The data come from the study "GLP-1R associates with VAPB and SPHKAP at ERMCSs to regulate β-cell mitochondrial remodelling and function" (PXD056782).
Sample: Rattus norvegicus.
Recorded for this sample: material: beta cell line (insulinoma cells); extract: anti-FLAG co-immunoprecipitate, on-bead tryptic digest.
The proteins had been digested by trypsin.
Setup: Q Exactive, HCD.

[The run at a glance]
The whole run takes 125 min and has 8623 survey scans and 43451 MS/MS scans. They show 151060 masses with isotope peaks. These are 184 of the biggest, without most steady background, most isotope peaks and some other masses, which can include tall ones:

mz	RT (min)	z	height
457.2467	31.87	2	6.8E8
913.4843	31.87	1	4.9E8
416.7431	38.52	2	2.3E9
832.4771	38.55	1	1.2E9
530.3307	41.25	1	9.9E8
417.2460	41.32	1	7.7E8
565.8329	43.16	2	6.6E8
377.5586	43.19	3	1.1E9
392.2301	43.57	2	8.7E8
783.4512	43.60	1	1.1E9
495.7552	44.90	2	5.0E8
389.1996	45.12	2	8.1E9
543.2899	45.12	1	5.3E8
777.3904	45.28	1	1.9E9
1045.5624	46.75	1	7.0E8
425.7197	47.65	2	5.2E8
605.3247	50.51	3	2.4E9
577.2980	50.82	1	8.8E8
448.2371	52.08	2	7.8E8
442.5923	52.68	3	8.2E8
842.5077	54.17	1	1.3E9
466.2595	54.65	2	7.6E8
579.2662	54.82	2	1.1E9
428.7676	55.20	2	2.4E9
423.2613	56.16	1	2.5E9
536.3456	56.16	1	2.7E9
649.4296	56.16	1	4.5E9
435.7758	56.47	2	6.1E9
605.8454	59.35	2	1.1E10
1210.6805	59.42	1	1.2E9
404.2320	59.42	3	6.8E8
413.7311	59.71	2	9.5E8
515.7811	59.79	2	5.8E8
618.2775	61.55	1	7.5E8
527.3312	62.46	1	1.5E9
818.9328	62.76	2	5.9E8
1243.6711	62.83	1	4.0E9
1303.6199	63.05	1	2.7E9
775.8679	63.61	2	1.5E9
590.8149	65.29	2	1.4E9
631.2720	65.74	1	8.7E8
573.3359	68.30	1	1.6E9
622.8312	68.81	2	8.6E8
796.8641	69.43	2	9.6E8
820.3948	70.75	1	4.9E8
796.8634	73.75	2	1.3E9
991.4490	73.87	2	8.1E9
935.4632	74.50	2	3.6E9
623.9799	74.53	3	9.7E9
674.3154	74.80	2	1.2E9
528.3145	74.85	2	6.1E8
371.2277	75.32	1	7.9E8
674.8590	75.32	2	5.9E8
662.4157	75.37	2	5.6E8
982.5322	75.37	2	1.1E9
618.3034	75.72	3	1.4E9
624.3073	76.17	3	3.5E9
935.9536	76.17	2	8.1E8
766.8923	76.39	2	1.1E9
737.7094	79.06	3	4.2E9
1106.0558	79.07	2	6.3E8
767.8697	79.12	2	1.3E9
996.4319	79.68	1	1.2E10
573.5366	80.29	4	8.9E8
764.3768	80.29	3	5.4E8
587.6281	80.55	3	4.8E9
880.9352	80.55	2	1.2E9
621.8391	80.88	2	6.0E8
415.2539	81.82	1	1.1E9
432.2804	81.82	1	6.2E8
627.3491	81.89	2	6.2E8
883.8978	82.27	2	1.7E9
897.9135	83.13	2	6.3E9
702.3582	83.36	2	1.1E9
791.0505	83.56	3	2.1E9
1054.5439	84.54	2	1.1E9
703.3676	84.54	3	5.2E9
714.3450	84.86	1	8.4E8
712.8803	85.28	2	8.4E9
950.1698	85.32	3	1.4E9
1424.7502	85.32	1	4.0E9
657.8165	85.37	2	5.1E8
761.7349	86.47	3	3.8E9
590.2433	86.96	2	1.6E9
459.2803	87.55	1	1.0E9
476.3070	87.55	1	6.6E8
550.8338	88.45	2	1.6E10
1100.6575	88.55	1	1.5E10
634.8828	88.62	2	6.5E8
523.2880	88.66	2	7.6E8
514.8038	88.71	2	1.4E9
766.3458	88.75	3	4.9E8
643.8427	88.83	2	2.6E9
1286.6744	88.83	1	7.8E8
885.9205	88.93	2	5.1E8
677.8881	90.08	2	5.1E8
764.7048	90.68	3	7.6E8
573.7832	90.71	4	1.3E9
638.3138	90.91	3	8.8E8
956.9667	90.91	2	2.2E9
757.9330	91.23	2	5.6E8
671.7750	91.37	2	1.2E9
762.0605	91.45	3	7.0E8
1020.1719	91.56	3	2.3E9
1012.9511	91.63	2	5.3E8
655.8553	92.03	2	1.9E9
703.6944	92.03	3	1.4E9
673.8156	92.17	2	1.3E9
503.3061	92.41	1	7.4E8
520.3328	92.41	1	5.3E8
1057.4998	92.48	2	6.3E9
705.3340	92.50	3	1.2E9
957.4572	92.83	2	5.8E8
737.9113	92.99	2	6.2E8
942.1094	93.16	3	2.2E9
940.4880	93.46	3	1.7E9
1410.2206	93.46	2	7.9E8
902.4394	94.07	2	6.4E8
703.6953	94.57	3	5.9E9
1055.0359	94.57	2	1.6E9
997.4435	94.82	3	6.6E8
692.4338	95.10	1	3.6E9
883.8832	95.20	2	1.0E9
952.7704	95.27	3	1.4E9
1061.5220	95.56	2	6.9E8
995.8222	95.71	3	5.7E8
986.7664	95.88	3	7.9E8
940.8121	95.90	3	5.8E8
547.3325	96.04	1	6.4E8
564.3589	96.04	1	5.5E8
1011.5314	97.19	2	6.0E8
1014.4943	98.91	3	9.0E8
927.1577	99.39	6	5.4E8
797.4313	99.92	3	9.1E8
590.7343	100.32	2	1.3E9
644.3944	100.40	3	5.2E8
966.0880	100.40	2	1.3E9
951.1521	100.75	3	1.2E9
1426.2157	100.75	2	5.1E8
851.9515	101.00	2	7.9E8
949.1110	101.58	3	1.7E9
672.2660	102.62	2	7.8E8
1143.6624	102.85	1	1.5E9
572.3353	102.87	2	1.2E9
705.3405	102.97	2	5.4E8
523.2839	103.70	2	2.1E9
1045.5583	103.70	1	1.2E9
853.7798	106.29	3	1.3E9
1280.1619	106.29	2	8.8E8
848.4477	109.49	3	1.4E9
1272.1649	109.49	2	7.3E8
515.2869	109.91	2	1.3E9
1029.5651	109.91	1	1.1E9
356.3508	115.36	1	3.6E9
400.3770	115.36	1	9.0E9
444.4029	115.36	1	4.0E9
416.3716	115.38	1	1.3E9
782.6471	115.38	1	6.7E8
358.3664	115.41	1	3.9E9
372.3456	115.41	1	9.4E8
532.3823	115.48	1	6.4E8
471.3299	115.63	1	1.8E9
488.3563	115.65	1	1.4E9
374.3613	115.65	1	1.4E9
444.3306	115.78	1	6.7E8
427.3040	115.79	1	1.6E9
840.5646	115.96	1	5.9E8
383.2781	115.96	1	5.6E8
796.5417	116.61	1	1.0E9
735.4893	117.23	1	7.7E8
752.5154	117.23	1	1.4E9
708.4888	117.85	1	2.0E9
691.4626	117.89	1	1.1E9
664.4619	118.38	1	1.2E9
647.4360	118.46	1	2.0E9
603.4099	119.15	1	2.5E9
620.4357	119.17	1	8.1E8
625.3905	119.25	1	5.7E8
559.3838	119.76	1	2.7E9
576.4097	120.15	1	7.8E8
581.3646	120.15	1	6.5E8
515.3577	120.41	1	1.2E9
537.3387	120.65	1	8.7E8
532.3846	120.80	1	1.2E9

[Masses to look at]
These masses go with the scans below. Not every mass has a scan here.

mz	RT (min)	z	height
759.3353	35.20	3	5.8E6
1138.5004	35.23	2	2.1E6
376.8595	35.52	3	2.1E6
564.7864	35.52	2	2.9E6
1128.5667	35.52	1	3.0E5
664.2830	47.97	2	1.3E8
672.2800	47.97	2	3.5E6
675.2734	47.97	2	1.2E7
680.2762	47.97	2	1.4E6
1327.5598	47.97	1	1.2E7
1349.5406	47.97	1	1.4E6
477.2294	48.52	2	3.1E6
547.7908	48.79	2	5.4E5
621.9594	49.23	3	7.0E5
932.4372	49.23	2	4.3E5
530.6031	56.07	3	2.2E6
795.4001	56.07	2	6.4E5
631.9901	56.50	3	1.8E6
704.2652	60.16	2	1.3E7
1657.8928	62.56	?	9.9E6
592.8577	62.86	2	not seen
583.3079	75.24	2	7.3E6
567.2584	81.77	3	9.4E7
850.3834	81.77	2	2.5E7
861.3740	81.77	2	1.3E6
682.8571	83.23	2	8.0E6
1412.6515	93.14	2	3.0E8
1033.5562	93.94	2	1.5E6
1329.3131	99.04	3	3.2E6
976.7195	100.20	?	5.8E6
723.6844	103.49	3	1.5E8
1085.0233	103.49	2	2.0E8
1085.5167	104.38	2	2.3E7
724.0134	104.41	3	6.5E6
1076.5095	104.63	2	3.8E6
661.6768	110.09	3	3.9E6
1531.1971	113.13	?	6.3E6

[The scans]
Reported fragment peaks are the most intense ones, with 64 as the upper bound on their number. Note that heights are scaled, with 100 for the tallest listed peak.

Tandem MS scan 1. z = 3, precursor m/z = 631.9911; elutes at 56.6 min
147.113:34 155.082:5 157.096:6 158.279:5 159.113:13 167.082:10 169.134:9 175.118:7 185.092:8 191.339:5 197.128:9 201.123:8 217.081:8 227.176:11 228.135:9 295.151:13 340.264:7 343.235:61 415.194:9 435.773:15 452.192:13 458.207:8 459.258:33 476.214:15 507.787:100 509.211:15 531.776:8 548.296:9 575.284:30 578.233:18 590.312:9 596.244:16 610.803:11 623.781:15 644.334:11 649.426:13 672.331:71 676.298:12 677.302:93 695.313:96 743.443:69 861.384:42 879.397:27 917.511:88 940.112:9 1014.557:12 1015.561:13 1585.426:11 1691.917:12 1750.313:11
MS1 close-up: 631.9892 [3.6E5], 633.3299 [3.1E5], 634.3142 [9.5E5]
Leading candidate: AGGHEGSVPSPPGYSAVPVK at M+1
Chance of being right: 90%
Lower-ranked matches: n/a
Assigned peaks: 147.113 y1 | 343.235 y3 | 917.511 y9 | 459.258 y9 2+ | 1014.557 y10 | 507.787 y10 2+ | 452.192 b5 | 509.211 b6 | 596.244 b7 | 695.313 b8 | 879.397 b10 | 578.233 b7-H2O | 677.302 b8-H2O | 861.384 b10-H2O | 155.082 int(PG) | 157.096 int(PS-CO) | 167.082 int(PS-H2O) | 169.134 int(VP-CO) | 185.092 int(PS) | 197.128 int(VP) | 476.214 int(PGYSA) | 575.284 int(PGYSAV) | 1015.561 y10 M+1

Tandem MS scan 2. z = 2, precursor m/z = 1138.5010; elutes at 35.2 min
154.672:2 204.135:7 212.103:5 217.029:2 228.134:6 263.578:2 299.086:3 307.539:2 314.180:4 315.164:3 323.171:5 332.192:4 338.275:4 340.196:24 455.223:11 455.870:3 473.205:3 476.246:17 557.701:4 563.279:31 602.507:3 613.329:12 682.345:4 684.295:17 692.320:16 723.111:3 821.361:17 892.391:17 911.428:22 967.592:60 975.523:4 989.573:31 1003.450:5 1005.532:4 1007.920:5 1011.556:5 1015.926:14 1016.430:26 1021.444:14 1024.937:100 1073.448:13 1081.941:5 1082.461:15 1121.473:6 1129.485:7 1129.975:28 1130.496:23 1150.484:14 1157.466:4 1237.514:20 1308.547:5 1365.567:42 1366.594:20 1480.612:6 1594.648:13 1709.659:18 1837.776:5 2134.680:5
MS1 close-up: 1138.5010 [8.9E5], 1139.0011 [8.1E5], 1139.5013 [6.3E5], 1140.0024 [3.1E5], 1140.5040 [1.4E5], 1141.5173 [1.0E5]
Leading candidate: LNPNKDNDGASEEAEESGSQGK
Chance of being right: 99%
Lower-ranked matches: n/a
Assigned peaks: 204.135 y2 | 332.192 y3 | 476.246 y5 | 563.279 y6 | 692.320 y7 | 821.361 y8 | 892.391 y9 | 1021.444 y10 | 1150.484 y11 | 1237.514 y12 | 1308.547 y13 | 1365.567 y14 | 1480.612 y15 | 1594.648 y16 | 1709.659 y17 | 1837.776 y18 | 1024.937 y20 2+ | 1081.941 y21 2+ | 228.134 b2 | 682.345 b6 | 911.428 b8 | 314.180 y3-H2O | 315.164 y3-NH3 | 1003.450 y10-H2O | 1015.926 y20-H2O 2+ | 1016.430 y20-NH3 2+ | 1073.448 y21-NH3 2+ | 1366.594 b13-H2O | 684.295 b13-NH3 2+ | 1129.485 precursor-H2O 2+ | 1129.975 precursor-NH3 2+ | 212.103 int(NP) | 340.196 int(PNK) | 455.223 int(PNKD)

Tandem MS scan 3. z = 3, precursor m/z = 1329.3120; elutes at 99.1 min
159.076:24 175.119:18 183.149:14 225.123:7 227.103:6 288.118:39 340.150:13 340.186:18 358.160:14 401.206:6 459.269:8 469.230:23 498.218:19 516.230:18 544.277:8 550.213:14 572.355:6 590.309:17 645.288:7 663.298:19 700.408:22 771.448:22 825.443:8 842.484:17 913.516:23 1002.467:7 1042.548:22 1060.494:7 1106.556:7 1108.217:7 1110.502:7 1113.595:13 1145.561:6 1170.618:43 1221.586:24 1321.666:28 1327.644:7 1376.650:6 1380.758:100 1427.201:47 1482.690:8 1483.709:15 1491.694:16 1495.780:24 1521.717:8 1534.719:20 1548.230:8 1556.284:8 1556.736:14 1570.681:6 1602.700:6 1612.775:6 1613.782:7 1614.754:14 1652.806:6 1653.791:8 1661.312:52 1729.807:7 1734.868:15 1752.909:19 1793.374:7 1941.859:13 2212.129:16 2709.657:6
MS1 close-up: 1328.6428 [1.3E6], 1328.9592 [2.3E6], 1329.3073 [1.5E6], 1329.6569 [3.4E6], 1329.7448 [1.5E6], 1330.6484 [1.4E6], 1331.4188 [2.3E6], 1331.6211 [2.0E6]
Leading candidate: SAELDFPLEEPDSLGGDSGSLDEKDPLGAEAAAGALGQVR at M+2
Chance of being right: 99%
Lower-ranked matches: n/a
Assigned peaks: 175.119 y1 | 459.269 y4 | 572.355 y5 | 700.408 y7 | 771.448 y8 | 842.484 y9 | 913.516 y10 | 1042.548 y11 | 1113.595 y12 | 1170.618 y13 | 1380.758 y15 | 1495.780 y16 | 1752.909 y18 | 2212.129 y23 | 1106.556 y23 2+ | 1427.201 y30 2+ | 1491.694 y31 2+ | 1612.775 y33 2+ | 1661.312 y34 2+ | 1734.868 y35 2+ | 159.076 b2 | 288.118 b3 | 401.206 b4 | 516.230 b5 | 663.298 b6 | 1002.467 b9 | 825.443 y9-NH3 | 1482.690 y31-H2O 2+ | 1652.806 y34-NH3 2+ | 498.218 b5-H2O | 645.288 b6-H2O | 227.103 int(EP) | 340.150 int(ELD-H2O) | 340.186 int(PLE) | 358.160 int(ELD) | 469.230 int(PLEE)

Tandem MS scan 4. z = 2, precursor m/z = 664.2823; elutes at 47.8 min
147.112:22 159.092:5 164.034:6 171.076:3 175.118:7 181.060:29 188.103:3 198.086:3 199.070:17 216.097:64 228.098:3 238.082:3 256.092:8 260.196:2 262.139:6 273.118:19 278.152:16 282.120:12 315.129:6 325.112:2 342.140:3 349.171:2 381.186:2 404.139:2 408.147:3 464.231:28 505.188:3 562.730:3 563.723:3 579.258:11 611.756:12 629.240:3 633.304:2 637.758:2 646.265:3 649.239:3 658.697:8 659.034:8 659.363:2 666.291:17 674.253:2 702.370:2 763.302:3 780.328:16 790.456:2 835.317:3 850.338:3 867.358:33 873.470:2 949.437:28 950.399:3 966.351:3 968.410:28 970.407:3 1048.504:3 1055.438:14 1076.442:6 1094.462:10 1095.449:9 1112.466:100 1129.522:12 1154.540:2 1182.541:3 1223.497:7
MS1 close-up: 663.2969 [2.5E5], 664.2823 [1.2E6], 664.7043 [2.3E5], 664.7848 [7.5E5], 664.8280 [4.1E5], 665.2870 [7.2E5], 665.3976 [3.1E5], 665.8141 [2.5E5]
Leading candidate: SQGSTSNSDWMK
Chance of being right: 99%
Lower-ranked matches: n/a
Assigned peaks: 147.112 y1 | 278.152 y2 | 464.231 y3 | 579.258 y4 | 666.291 y5 | 780.328 y6 | 867.358 y7 | 968.410 y8 | 1055.438 y9 | 1112.466 y10 | 216.097 b2 | 273.118 b3 | 763.302 y6-NH3 | 850.338 y7-NH3 | 950.399 y8-H2O | 1094.462 y10-H2O | 1223.497 y11-NH3 | 611.756 y11-H2O 2+ | 198.086 b2-H2O | 199.070 b2-NH3 | 256.092 b3-NH3 | 342.140 b4-H2O | 188.103 a2 | 404.139 int(SNSD) | 159.092 Imm-W

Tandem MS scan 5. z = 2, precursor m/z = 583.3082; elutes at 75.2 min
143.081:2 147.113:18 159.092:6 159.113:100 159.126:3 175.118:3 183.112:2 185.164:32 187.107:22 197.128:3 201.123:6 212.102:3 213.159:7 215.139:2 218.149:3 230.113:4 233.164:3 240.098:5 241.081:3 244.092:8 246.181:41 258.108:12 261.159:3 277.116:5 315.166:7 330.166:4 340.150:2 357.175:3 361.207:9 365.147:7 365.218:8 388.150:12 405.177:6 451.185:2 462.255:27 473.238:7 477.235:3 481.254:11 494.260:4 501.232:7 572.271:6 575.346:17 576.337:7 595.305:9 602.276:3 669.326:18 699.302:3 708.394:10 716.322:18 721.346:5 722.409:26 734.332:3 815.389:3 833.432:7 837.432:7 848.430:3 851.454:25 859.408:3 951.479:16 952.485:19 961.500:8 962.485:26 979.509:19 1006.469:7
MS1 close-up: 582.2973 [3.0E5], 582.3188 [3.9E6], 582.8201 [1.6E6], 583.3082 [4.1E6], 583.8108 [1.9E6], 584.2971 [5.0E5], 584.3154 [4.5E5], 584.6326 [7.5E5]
Leading candidate: SVQEFLTDVK
Chance of being right: 99%
Lower-ranked matches: n/a
Assigned peaks: 147.113 y1 | 246.181 y2 | 361.207 y3 | 462.255 y4 | 575.346 y5 | 722.409 y6 | 851.454 y7 | 979.509 y8 | 187.107 b2 | 315.166 b3 | 833.432 y7-H2O | 961.500 y8-H2O | 962.485 y8-NH3 | 481.254 y8-H2O 2+ | 159.113 a2 | 197.128 int(LT-H2O) | 215.139 int(LT) | 230.113 int(QE-CO) | 233.164 int(FL-CO) | 240.098 int(QE-H2O) | 258.108 int(QE) | 261.159 int(FL) | 277.116 int(EF) | 330.166 int(LTD) | 357.175 int(VQE) | 405.177 int(QEF) | 477.235 int(FLTD)

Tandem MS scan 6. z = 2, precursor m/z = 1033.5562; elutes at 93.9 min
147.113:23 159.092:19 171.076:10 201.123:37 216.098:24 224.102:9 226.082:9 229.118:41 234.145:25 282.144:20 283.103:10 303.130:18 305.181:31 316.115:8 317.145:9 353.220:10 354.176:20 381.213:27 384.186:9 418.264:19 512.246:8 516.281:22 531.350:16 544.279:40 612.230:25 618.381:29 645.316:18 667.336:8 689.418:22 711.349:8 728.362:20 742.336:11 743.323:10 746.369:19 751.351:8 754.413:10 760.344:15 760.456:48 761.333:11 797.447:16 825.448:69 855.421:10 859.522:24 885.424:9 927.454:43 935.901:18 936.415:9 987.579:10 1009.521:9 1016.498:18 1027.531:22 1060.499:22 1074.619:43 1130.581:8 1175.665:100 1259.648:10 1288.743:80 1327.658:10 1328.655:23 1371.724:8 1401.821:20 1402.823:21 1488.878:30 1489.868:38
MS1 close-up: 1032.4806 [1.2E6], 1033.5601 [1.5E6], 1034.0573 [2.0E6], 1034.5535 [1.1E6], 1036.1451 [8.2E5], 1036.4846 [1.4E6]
Leading candidate: SSSTNTSLLTSQVAASLLASK
Chance of being right: 99%
Lower-ranked matches: n/a
Assigned peaks: 147.113 y1 | 234.145 y2 | 305.181 y3 | 418.264 y4 | 531.350 y5 | 618.381 y6 | 689.418 y7 | 760.456 y8 | 859.522 y9 | 987.579 y10 | 1074.619 y11 | 1175.665 y12 | 1288.743 y13 | 1401.821 y14 | 760.344 b8-H2O | 761.333 b8-NH3 | 303.130 int(STN) | 317.145 int(TNT) | 1402.823 y14 M+1

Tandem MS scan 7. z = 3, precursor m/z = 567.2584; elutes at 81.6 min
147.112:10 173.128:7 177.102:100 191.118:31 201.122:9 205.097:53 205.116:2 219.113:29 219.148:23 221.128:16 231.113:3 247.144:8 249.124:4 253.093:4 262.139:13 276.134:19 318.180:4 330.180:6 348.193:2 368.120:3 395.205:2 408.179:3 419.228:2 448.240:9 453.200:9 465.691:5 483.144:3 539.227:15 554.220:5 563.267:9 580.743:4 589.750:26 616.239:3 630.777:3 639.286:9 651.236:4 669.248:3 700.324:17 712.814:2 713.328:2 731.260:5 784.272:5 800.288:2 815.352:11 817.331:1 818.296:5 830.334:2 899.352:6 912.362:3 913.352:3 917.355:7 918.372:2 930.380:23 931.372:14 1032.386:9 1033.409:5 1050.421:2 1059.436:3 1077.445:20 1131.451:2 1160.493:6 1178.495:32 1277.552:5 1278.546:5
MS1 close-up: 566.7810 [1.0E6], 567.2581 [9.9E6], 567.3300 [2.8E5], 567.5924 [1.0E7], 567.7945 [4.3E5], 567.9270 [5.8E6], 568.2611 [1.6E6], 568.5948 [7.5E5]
Leading candidate: GFAFVTFDDHDSVDK
Chance of being right: 99%
Lower-ranked matches: n/a
Assigned peaks: 147.112 y1 | 262.139 y2 | 448.240 y4 | 563.267 y5 | 700.324 y6 | 815.352 y7 | 408.179 y7 2+ | 930.380 y8 | 465.691 y8 2+ | 1077.445 y9 | 539.227 y9 2+ | 1178.495 y10 | 589.750 y10 2+ | 1277.552 y11 | 639.286 y11 2+ | 712.814 y12 2+ | 205.097 b2 | 276.134 b3 | 912.362 y8-H2O | 913.352 y8-NH3 | 1059.436 y9-H2O | 1160.493 y10-H2O | 580.743 y10-H2O 2+ | 630.777 y11-NH3 2+ | 177.102 a2 | 173.128 int(VT-CO) | 191.118 int(FA-CO) | 201.122 int(VT) | 219.113 int(FA) | 219.148 int(FV-CO) | 221.128 int(TF-CO) | 231.113 int(TF-H2O) | 247.144 int(FV) | 249.124 int(TF) | 253.093 int(DH) | 318.180 int(AFV) | 330.180 int(FVT-H2O) | 348.193 int(FVT) | 368.120 int(DDH) | 419.228 int(AFVT) | 483.144 int(DDHD) | 1278.546 y11 M+1

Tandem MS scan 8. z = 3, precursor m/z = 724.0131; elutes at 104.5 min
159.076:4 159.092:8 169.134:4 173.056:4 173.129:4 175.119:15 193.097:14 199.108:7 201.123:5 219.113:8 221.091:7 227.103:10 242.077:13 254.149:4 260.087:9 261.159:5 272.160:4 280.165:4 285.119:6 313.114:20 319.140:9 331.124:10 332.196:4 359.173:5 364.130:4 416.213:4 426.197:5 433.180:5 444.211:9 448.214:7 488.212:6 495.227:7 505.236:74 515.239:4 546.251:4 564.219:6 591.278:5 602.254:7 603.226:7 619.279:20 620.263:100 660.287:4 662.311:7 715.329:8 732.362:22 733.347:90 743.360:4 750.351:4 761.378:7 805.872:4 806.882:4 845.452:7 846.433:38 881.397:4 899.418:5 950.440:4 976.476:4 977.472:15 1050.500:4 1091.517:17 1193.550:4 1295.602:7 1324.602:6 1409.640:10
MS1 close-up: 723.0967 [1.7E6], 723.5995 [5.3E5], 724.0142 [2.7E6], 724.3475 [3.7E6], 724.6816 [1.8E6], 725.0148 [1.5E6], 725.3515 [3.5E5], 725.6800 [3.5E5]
Leading candidate: GDSALFAVNGFNMLIN[Deamidated]GGSER
Chance of being right: 98%
Lower-ranked matches: n/a
Assigned peaks: 175.119 y1 | 448.214 y4 | 505.236 y5 | 620.263 y6 | 733.347 y7 | 846.433 y8 | 977.472 y9 | 1091.517 y10 | 546.251 y10 2+ | 1295.602 y12 | 1409.640 y13 | 173.056 b2 | 260.087 b3 | 331.124 b4 | 444.211 b5 | 591.278 b6 | 662.311 b7 | 761.378 b8 | 1193.550 b12 | 1324.602 b13 | 488.212 y5-NH3 | 602.254 y6-H2O | 603.226 y6-NH3 | 715.329 y7-H2O | 242.077 b3-H2O | 313.114 b4-H2O | 426.197 b5-H2O | 743.360 b8-H2O | 416.213 a5 | 159.076 int(SA) | 219.113 int(FA) | 254.149 int(SAL-H2O) | 261.159 int(LF) | 272.160 int(SAL) | 319.140 int(NGF) | 332.196 int(ALF) | 359.173 int(NML) | 433.180 int(NGFN)

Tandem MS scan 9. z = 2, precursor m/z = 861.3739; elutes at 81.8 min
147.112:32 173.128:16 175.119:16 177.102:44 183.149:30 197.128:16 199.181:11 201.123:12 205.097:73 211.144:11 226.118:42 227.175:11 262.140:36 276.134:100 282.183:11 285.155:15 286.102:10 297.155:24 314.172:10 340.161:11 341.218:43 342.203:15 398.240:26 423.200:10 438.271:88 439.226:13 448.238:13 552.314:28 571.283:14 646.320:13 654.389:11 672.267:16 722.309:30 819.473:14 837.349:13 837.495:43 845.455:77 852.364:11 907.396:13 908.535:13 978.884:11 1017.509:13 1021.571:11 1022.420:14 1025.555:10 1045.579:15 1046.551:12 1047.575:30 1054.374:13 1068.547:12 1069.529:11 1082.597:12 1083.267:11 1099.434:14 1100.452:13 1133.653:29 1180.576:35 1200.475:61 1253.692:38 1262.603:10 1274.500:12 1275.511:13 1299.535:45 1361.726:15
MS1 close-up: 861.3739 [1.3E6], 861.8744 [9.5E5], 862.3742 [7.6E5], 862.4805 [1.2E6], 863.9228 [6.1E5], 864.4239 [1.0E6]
Against scan 7, the neutral mass is about 21.98 Da heavier. Recurring here: that scan's b2, b3, y1, y2 and y4. Shifted by that mass: scan 7's y6 to 722.309, y7 to 837.349, y9 to 1099.434, y10 to 1200.475, y11 to 1299.535.
Leading candidate: GFAFVTFDDHDSVDK + a sodium ion in place of a proton (+21.982 Da) (site open)
Chance of being right: 90%
Lower-ranked matches: n/a
Assigned peaks: 147.112 y1 | 262.140 y2 | 448.238 y4 | 722.309 y6 | 837.349 y7 | 1099.434 y9 | 1200.475 y10 | 1299.535 y11 | 205.097 b2 | 276.134 b3 | 423.200 b4 | 1274.500 b11 | 672.267 b12-H2O 2+ | 177.102 a2 | 852.364 precursor-H2O 2+ | 1275.511 b11 M+1

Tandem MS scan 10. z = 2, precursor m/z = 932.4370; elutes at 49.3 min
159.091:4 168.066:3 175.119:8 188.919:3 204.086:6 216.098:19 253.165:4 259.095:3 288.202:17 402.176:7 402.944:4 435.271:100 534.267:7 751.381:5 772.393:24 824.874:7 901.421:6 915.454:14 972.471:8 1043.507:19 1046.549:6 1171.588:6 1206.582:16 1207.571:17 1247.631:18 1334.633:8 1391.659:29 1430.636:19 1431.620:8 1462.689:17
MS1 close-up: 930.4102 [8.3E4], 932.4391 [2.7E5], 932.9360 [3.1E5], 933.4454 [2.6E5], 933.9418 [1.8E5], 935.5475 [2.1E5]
Leading candidate: SQWAGGAYAAEPEENKR
Chance of being right: 99%
Lower-ranked matches: n/a
Assigned peaks: 175.119 y1 | 772.393 y6 | 972.471 y8 | 1043.507 y9 | 1206.582 y10 | 1334.633 y12 | 1391.659 y13 | 1462.689 y14 | 216.098 b2 | 402.176 b3 | 159.091 Imm-W

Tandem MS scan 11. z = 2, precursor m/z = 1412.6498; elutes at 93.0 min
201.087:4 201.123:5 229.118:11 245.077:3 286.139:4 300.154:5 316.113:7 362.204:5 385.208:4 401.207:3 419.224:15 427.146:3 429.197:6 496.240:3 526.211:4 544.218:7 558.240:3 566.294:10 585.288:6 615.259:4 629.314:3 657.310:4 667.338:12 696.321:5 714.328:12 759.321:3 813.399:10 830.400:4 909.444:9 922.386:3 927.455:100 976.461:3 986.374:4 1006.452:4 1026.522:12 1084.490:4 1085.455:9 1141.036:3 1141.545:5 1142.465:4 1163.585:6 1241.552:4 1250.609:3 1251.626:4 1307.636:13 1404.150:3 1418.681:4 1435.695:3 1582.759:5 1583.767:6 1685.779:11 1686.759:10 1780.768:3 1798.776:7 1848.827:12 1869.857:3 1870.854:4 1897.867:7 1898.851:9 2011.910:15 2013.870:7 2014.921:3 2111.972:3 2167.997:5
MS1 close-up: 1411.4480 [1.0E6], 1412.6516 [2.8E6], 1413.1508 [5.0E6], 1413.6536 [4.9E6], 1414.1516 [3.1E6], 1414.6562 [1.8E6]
Leading candidate: VEAEDVGVYYCAN[Deamidated]LQELPYTFGGGTK
Chance of being right: 45%
Lower-ranked matches: VEAEDVGVYYCANLQ[Deamidated]ELPYTFGGGTK 30%
Same sequence; the site is what is uncertain.
Assigned peaks for the first candidate: 362.204 y4 | 419.224 y5 | 566.294 y6 | 667.338 y7 | 830.400 y8 | 927.455 y9 | 1141.036 y21 2+ | 229.118 b2 | 300.154 b3 | 429.197 b4 | 544.218 b5 | 1897.867 b17 | 401.207 y5-H2O | 909.444 y9-H2O | 526.211 b5-H2O | 201.123 a2 | 1869.857 a17 | 1404.150 precursor-NH3 2+ | 201.087 int(EA) | 245.077 int(ED) | 316.113 int(AED) | 1141.545 y21 2+ M+1 | 1870.854 a17 M+1

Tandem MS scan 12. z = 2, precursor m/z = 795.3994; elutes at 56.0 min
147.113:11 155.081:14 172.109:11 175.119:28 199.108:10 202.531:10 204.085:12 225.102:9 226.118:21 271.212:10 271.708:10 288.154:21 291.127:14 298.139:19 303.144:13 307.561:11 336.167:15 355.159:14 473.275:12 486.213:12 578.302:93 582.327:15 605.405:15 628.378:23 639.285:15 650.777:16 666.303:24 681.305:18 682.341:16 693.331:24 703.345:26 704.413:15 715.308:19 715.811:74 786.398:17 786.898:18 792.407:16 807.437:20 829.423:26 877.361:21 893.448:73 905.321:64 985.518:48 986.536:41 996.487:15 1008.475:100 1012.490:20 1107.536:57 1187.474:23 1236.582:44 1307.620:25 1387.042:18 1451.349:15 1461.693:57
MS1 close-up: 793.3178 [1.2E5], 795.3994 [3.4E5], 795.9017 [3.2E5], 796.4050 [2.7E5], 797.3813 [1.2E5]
Leading candidate: KGPAEVDTVDAFQGR
Chance of being right: 99%
Lower-ranked matches: n/a
Assigned peaks: 175.119 y1 | 578.302 y5 | 693.331 y6 | 792.407 y7 | 893.448 y8 | 1008.475 y9 | 1107.536 y10 | 1236.582 y11 | 1307.620 y12 | 1461.693 y14 | 582.327 b6 | 1012.490 b10 | 786.398 precursor-H2O 2+ | 155.081 int(GP) | 226.118 int(GPA) | 298.139 int(PAE) | 355.159 int(GPAE) | 786.898 precursor-H2O 2+ M+1

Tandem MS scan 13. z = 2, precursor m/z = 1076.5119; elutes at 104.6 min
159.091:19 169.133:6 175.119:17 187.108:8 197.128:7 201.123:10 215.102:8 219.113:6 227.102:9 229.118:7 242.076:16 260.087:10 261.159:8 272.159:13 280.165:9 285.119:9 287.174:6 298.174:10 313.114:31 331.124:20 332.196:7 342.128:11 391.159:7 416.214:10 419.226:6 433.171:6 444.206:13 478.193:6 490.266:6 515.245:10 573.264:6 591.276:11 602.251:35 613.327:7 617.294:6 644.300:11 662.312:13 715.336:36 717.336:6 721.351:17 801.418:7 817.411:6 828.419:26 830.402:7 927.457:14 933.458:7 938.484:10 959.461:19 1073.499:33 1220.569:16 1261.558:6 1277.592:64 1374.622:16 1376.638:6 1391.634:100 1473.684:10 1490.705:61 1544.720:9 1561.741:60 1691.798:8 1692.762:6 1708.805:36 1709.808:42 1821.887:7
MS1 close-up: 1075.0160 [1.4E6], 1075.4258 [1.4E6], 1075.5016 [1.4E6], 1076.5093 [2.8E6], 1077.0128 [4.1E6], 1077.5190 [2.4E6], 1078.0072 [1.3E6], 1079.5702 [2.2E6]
Relative to scan 8, this peptide measures about 18.01 Da lighter. The peaks in common include that scan's b3, b4, b5, b6, b7 and y1. Moved by the same mass: that scan's y6 to 602.251, y7 to 715.336, y8 to 828.419, y9 to 959.461, y10 to 1073.499.
Leading candidate: GDSALFAVNGFNMLIN[Ammonia-loss]GGSER
Chance of being right: 70%
Lower-ranked matches: n/a
Assigned peaks: 175.119 y1 | 602.251 y6 | 715.336 y7 | 828.419 y8 | 959.461 y9 | 1073.499 y10 | 1220.569 y11 | 1277.592 y12 | 1391.634 y13 | 1490.705 y14 | 1561.741 y15 | 1708.805 y16 | 1821.887 y17 | 260.087 b3 | 331.124 b4 | 444.206 b5 | 591.276 b6 | 662.312 b7 | 1473.684 y14-NH3 | 1544.720 y15-NH3 | 242.076 b3-H2O | 313.114 b4-H2O | 573.264 b6-H2O | 644.300 b7-H2O | 416.214 a5 | 219.113 int(FA) | 261.159 int(LF) | 272.159 int(SAL) | 332.196 int(ALF) | 419.226 int(SALF) | 1709.808 y16 M+1

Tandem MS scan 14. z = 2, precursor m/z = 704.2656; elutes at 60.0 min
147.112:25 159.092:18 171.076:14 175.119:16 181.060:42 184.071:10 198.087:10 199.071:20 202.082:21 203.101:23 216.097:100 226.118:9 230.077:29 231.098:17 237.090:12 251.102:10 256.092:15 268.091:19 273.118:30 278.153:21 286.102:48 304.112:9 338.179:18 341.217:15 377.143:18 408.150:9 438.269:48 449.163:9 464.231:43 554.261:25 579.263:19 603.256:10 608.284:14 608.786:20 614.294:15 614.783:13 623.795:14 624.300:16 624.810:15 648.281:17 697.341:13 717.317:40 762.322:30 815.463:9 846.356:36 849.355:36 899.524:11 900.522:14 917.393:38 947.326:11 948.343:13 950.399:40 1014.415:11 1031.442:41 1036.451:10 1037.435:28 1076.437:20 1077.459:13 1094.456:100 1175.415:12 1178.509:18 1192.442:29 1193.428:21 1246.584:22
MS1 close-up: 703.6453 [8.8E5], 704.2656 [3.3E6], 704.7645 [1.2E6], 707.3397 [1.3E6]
Against scan 4, this peptide measures about 79.97 Da heavier. Shared peaks include that scan's b2, b3, y1, y2, y3 and y4. Shifted by that mass: scan 4's y7 to 947.326, y10 to 1192.442.
Leading candidate: SQGSTSNS[Phospho]DWMK
Chance of being right: 95%
Lower-ranked matches: n/a
Assigned peaks: 147.112 y1 | 278.153 y2 | 464.231 y3 | 579.263 y4 | 947.326 y7 | 1192.442 y10 | 216.097 b2 | 273.118 b3 | 648.281 y5-H3PO4 | 762.322 y6-H3PO4 | 849.355 y7-H3PO4 | 950.399 y8-H3PO4 | 1037.435 y9-H3PO4 | 1094.456 y10-H3PO4 | 1175.415 y10-NH3 | 198.087 b2-H2O | 199.071 b2-NH3 | 256.092 b3-NH3 | 184.071 int(SN-H2O) | 202.082 int(SN) | 159.092 Imm-W

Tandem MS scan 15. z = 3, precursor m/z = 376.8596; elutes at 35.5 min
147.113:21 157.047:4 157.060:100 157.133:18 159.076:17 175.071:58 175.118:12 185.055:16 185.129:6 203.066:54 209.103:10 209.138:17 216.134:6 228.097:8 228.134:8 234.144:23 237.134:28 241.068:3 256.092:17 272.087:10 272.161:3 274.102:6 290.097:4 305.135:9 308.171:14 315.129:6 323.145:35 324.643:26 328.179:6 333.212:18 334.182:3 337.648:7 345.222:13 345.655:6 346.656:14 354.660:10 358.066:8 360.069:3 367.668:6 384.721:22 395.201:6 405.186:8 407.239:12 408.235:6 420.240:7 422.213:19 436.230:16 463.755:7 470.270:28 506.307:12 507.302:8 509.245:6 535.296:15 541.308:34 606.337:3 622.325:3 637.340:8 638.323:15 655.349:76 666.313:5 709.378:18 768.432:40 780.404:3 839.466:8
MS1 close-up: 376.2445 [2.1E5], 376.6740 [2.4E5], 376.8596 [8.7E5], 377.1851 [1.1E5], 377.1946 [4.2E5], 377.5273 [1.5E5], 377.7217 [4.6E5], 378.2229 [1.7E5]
Leading candidate: SDSALNAHVSK
Chance of being right: 99%
Lower-ranked matches: n/a
Assigned peaks: 147.113 y1 | 234.144 y2 | 333.212 y3 | 470.270 y4 | 541.308 y5 | 655.349 y6 | 328.179 y6 2+ | 768.432 y7 | 384.721 y7 2+ | 839.466 y8 | 420.240 y8 2+ | 463.755 y9 2+ | 203.066 b2 | 290.097 b3 | 216.134 y2-H2O | 637.340 y6-H2O | 638.323 y6-NH3 | 185.055 b2-H2O | 272.087 b3-H2O | 175.071 a2 | 157.133 int(AL-CO) | 159.076 int(SA) | 185.129 int(AL) | 209.103 int(AH) | 209.138 int(HV-CO) | 228.134 int(LN) | 237.134 int(HV) | 256.092 int(DSA-H2O) | 272.161 int(SAL) | 274.102 int(DSA) | 308.171 int(AHV) | 323.145 int(NAH) | 395.201 int(AHVS) | 422.213 int(NAHV) | 436.230 int(LNAH)

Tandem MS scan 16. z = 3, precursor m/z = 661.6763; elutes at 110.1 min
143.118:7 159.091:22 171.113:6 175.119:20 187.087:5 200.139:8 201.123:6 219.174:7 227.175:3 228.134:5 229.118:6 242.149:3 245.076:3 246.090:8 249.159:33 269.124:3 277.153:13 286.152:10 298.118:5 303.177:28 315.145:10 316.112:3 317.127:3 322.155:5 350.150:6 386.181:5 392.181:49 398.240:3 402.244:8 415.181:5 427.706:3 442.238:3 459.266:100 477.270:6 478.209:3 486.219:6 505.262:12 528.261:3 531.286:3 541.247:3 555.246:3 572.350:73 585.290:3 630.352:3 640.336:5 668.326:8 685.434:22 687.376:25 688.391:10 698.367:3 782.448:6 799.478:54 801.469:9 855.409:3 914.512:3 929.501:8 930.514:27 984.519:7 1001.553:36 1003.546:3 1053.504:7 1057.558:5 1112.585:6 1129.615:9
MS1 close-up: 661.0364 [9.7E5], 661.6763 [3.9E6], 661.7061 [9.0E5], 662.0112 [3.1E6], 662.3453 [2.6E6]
Leading candidate: LYDLYWQAMNLLGVQR
Chance of being right: 99%
Lower-ranked matches: n/a
Assigned peaks: 175.119 y1 | 303.177 y2 | 402.244 y3 | 459.266 y4 | 572.350 y5 | 685.434 y6 | 799.478 y7 | 930.514 y8 | 1001.553 y9 | 1129.615 y10 | 531.286 y13 3+ | 277.153 b2 | 392.181 b3 | 505.262 b4 | 668.326 b5 | 1053.504 b8 | 286.152 y2-NH3 | 442.238 y4-NH3 | 782.448 y7-NH3 | 984.519 y9-NH3 | 1112.585 y10-NH3 | 249.159 a2 | 477.270 a4 | 640.336 a5 | 143.118 int(LG-CO) | 171.113 int(LG) | 200.139 int(NL-CO) | 201.123 int(DL-CO) | 227.175 int(LL) | 228.134 int(NL) | 229.118 int(DL) | 246.090 int(MN) | 315.145 int(WQ) | 317.127 int(AMN) | 322.155 int(YW-CO) | 350.150 int(YW) | 386.181 int(WQA) | 398.240 int(NLLG) | 478.209 int(YWQ) | 555.246 int(YDLY) | 159.091 Imm-W

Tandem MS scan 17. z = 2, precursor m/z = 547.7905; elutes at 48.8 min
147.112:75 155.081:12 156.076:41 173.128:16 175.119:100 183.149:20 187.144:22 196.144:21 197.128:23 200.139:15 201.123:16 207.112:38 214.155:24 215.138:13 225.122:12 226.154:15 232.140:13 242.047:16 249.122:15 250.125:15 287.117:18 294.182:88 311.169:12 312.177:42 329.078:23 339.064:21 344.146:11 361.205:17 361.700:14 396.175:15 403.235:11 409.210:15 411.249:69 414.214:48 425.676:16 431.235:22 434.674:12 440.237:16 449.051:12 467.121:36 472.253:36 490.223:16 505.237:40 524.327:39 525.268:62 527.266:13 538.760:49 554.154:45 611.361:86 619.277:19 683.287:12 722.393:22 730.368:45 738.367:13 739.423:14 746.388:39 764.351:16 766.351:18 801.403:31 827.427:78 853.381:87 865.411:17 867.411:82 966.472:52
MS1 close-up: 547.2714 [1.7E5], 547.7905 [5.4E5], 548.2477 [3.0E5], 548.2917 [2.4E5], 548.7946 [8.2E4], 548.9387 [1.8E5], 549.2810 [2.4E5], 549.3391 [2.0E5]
Leading candidate: KVETIDDFK
Chance of being right: 98%
Lower-ranked matches: n/a
Assigned peaks: 147.112 y1 | 294.182 y2 | 409.210 y3 | 738.367 y6 | 867.411 y7 | 966.472 y8 | 801.403 b7

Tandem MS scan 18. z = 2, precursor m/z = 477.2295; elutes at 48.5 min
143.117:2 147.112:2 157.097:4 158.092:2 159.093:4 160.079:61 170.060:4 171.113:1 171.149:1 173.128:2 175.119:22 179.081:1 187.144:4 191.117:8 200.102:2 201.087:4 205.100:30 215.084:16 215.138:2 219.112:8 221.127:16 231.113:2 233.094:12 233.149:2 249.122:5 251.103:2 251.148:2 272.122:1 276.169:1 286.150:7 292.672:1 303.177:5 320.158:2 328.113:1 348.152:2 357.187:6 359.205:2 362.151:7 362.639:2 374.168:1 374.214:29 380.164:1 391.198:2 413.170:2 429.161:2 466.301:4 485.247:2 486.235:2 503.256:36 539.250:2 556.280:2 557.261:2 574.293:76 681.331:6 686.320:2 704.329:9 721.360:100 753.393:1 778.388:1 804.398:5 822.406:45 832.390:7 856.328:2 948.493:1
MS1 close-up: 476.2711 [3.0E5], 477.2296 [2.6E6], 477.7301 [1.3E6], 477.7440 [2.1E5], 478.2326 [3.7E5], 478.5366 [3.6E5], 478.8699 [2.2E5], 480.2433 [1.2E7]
Leading candidate: MTFAEAQR
Chance of being right: 99%
Lower-ranked matches: n/a
Assigned peaks: 175.119 y1 | 303.177 y2 | 374.214 y3 | 503.256 y4 | 574.293 y5 | 721.360 y6 | 822.406 y7 | 233.094 b2 | 380.164 b3 | 158.092 y1-NH3 | 286.150 y2-NH3 | 357.187 y3-NH3 | 485.247 y4-H2O | 556.280 y5-H2O | 557.261 y5-NH3 | 704.329 y6-NH3 | 804.398 y7-H2O | 215.084 b2-H2O | 362.151 b3-H2O | 205.100 a2 | 191.117 int(FA-CO) | 200.102 int(AQ) | 201.087 int(AE) | 219.112 int(FA) | 221.127 int(TF-CO) | 231.113 int(TF-H2O) | 249.122 int(TF) | 272.122 int(AEA) | 320.158 int(TFA) | 348.152 int(FAE)

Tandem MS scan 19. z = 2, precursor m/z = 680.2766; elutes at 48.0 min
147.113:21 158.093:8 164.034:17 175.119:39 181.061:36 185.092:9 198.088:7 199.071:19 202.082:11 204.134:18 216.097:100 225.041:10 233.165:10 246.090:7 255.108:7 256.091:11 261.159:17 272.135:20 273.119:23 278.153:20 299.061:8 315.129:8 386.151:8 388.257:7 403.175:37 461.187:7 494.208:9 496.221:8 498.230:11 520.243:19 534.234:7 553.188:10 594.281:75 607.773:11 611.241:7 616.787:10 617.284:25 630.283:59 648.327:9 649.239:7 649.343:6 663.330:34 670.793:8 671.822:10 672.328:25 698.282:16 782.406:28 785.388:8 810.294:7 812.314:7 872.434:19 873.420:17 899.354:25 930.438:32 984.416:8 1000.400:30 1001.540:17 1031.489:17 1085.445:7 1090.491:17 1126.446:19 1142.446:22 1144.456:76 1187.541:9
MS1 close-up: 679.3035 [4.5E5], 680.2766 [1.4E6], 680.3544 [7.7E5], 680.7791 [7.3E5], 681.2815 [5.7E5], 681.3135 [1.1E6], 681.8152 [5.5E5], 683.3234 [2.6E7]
Compared with scan 4, this peptide measures about 31.99 Da heavier. The peaks in common include that scan's b2, b3, y1 and y2. Shifted by that mass: scan 4's y3 to 496.221, y5 to 698.282, y7 to 899.354, y8 to 1000.400, y10 to 1144.456.
Leading candidate: SQGSTSNSDW[Dioxidation]MK
Chance of being right: 85%
Lower-ranked matches: n/a
Assigned peaks: 147.113 y1 | 278.153 y2 | 496.221 y3 | 698.282 y5 | 899.354 y7 | 1000.400 y8 | 1144.456 y10 | 216.097 b2 | 273.119 b3 | 1126.446 y10-H2O | 198.088 b2-H2O | 199.071 b2-NH3 | 255.108 b3-H2O | 256.091 b3-NH3

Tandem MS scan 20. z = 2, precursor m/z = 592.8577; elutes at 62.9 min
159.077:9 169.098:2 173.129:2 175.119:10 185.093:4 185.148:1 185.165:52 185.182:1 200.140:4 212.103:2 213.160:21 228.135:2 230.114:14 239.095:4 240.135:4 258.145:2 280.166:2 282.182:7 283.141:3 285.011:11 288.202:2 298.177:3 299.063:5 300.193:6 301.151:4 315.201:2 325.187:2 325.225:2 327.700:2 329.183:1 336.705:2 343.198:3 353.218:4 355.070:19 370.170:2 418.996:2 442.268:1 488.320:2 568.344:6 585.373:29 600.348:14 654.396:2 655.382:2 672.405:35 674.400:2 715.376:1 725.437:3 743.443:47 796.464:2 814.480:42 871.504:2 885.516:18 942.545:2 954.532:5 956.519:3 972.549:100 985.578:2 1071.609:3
Leading candidate: LVSAAASPSLIR
Chance of being right: 90%
Lower-ranked matches: n/a
Assigned peaks: 175.119 y1 | 288.202 y2 | 488.320 y4 | 585.373 y5 | 672.405 y6 | 336.705 y6 2+ | 743.443 y7 | 814.480 y8 | 885.516 y9 | 972.549 y10 | 1071.609 y11 | 213.160 b2 | 300.193 b3 | 442.268 b5 | 568.344 y5-NH3 | 654.396 y6-H2O | 655.382 y6-NH3 | 327.700 y6-H2O 2+ | 725.437 y7-H2O | 796.464 y8-H2O | 954.532 y10-H2O | 282.182 b3-H2O | 353.218 b4-H2O | 185.165 a2 | 159.077 int(SA) | 185.093 int(SP) | 212.103 int(SAA-H2O) | 230.114 int(SAA) | 240.135 int(VSA-H2O) | 258.145 int(VSA) | 280.166 int(PSL-H2O) | 298.177 int(PSL) | 301.151 int(SAAA) | 329.183 int(VSAA)

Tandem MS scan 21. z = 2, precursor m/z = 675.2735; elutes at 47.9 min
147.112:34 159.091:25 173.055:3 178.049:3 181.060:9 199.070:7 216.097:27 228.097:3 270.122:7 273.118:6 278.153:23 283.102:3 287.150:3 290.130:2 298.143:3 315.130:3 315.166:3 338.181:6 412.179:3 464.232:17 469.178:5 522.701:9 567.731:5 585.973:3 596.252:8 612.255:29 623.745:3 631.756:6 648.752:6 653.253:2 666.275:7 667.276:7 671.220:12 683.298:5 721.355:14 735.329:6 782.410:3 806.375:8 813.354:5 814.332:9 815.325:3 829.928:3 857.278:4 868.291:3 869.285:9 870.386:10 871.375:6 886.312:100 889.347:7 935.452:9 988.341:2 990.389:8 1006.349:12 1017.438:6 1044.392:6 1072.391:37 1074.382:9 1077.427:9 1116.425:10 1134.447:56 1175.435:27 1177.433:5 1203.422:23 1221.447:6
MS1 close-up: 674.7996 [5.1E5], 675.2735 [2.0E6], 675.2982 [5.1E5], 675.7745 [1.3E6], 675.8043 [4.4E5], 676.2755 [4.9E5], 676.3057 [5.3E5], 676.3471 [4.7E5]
Relative to scan 4, this peptide measures about 21.98 Da heavier. Shared peaks include scan 4's b2, b3, y1, y2 and y3. Shifted by that mass: scan 4's y7 to 889.347, y8 to 990.389, y9 to 1077.427, y10 to 1134.447.
Leading candidate: SQGSTSNSDWMK plus a sodium ion in place of a proton (+21.982 Da), site not determined
Chance of being right: 90%
Lower-ranked matches: n/a
Assigned peaks: 147.112 y1 | 278.153 y2 | 464.232 y3 | 889.347 y7 | 990.389 y8 | 1077.427 y9 | 1134.447 y10 | 567.731 y10 2+ | 631.756 y11 2+ | 216.097 b2 | 273.118 b3 | 886.312 b9 | 1072.391 b10 | 1203.422 b11 | 199.070 b2-NH3 | 869.285 b9-NH3 | 1044.392 a10 | 1175.435 a11 | 159.091 Imm-W

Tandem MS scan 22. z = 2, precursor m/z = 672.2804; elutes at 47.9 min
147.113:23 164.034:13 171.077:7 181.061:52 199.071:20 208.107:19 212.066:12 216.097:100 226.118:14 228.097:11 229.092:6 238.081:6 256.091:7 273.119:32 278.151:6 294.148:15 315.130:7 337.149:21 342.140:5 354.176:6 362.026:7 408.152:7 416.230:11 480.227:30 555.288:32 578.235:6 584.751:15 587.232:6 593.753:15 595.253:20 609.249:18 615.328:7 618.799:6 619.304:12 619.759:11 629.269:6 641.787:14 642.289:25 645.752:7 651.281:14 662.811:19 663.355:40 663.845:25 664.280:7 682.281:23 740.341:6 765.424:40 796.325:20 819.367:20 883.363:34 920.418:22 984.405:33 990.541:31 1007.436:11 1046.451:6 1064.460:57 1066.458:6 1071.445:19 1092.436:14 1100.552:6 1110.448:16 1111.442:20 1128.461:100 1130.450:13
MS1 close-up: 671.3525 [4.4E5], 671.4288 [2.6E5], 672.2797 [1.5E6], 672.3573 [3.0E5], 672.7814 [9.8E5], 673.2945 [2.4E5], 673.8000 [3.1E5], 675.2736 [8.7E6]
Compared with scan 4, the neutral mass is about 16.00 Da heavier. The peaks in common include that scan's b2, b3 and y1. Moved by the same mass: scan 4's y2 to 294.148, y3 to 480.227, y4 to 595.253, y5 to 682.281, y6 to 796.325.
Leading candidate: SQGSTSNSDWM[Oxidation]K
Chance of being right: 99%
Lower-ranked matches: n/a
Assigned peaks: 147.113 y1 | 294.148 y2 | 480.227 y3 | 595.253 y4 | 682.281 y5 | 796.325 y6 | 883.363 y7 | 984.405 y8 | 1071.445 y9 | 1128.461 y10 | 216.097 b2 | 273.119 b3 | 416.230 y3-CH4SO | 664.280 y5-H2O | 819.367 y7-CH4SO | 1007.436 y9-CH4SO | 1064.460 y10-CH4SO | 1110.448 y10-H2O | 1111.442 y10-NH3 | 619.759 y11-H2O 2+ | 199.071 b2-NH3 | 256.091 b3-NH3 | 342.140 b4-H2O

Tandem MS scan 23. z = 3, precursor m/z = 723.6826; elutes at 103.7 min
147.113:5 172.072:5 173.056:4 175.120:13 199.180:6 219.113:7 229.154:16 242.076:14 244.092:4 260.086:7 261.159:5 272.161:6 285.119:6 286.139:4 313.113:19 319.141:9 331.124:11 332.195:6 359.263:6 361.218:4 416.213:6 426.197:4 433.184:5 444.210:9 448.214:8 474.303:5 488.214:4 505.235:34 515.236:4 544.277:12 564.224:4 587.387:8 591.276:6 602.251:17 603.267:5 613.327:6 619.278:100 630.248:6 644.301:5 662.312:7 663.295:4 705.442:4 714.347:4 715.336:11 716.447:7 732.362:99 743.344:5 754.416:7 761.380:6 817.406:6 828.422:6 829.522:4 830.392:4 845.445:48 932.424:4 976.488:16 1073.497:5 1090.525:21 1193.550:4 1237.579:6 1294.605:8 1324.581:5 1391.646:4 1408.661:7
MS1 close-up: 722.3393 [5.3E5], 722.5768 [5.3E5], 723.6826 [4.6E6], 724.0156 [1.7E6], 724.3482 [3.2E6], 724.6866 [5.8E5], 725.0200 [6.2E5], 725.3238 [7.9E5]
Against scan 8, this peptide measures about 0.99 Da lighter. Recurring here: scan 8's b6, b7, b8, b12, b13, y1, y4 and y5. Shifted by that mass: scan 8's y6 to 619.278, y7 to 732.362, y8 to 845.445, y9 to 976.488, y10 to 1090.525.
Leading candidate: GDSALFAVNGFNMLINGGSER
Chance of being right: 99%
Lower-ranked matches: n/a
Assigned peaks: 175.120 y1 | 448.214 y4 | 505.235 y5 | 619.278 y6 | 732.362 y7 | 845.445 y8 | 976.488 y9 | 1090.525 y10 | 1294.605 y12 | 1408.661 y13 | 173.056 b2 | 260.086 b3 | 331.124 b4 | 444.210 b5 | 591.276 b6 | 662.312 b7 | 761.380 b8 | 1193.550 b12 | 1324.581 b13 | 488.214 y5-NH3 | 602.251 y6-NH3 | 714.347 y7-H2O | 715.336 y7-NH3 | 828.422 y8-NH3 | 1073.497 y10-NH3 | 1391.646 y13-NH3 | 242.076 b3-H2O | 313.113 b4-H2O | 426.197 b5-H2O | 644.301 b7-H2O | 416.213 a5 | 172.072 int(NG) | 219.113 int(FA) | 261.159 int(LF) | 272.161 int(SAL) | 319.141 int(NGF) | 332.195 int(ALF) | 433.184 int(NGFN)

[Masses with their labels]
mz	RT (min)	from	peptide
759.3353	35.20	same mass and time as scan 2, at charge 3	LNPNKDNDGASEEAEESGSQGK
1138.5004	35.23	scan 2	LNPNKDNDGASEEAEESGSQGK
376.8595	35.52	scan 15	SDSALNAHVSK
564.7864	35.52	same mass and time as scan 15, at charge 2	SDSALNAHVSK
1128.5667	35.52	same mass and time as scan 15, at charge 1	SDSALNAHVSK
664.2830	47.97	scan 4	SQGSTSNSDWMK
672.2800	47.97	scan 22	SQGSTSNSDWM[Oxidation]K
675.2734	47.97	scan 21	SQGSTSNSDWMK with a sodium ion in place of a proton (+21.982 Da); the site is not settled
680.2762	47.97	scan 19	SQGSTSNSDW[Dioxidation]MK
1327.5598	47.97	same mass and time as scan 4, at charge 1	SQGSTSNSDWMK
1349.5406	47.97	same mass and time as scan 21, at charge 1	SQGSTSNSDWMK with a sodium ion in place of a proton (+21.982 Da) (unlocalised)
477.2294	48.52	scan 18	MTFAEAQR
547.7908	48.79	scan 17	KVETIDDFK
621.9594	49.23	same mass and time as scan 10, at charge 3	SQWAGGAYAAEPEENKR
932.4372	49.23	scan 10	SQWAGGAYAAEPEENKR
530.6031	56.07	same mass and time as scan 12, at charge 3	KGPAEVDTVDAFQGR
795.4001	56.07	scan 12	KGPAEVDTVDAFQGR
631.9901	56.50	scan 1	AGGHEGSVPSPPGYSAVPVK at M+1
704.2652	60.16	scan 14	SQGSTSNS[Phospho]DWMK
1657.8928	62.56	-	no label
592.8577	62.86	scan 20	LVSAAASPSLIR
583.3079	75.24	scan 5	SVQEFLTDVK
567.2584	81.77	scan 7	GFAFVTFDDHDSVDK
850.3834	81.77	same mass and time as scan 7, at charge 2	GFAFVTFDDHDSVDK
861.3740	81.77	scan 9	GFAFVTFDDHDSVDK with a sodium ion in place of a proton (+21.982 Da) (unlocalised)
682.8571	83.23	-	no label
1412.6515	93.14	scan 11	VEAEDVGVYYCAN[Deamidated]LQELPYTFGGGTK (only a guess)
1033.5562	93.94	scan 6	SSSTNTSLLTSQVAASLLASK
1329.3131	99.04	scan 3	SAELDFPLEEPDSLGGDSGSLDEKDPLGAEAAAGALGQVR at M+2
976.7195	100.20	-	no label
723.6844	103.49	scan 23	GDSALFAVNGFNMLINGGSER
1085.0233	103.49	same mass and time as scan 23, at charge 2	GDSALFAVNGFNMLINGGSER
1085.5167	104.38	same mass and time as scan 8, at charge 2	GDSALFAVNGFNMLIN[Deamidated]GGSER
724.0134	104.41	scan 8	GDSALFAVNGFNMLIN[Deamidated]GGSER
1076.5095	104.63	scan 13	GDSALFAVNGFNMLIN[Ammonia-loss]GGSER (uncertain)
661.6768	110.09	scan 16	LYDLYWQAMNLLGVQR
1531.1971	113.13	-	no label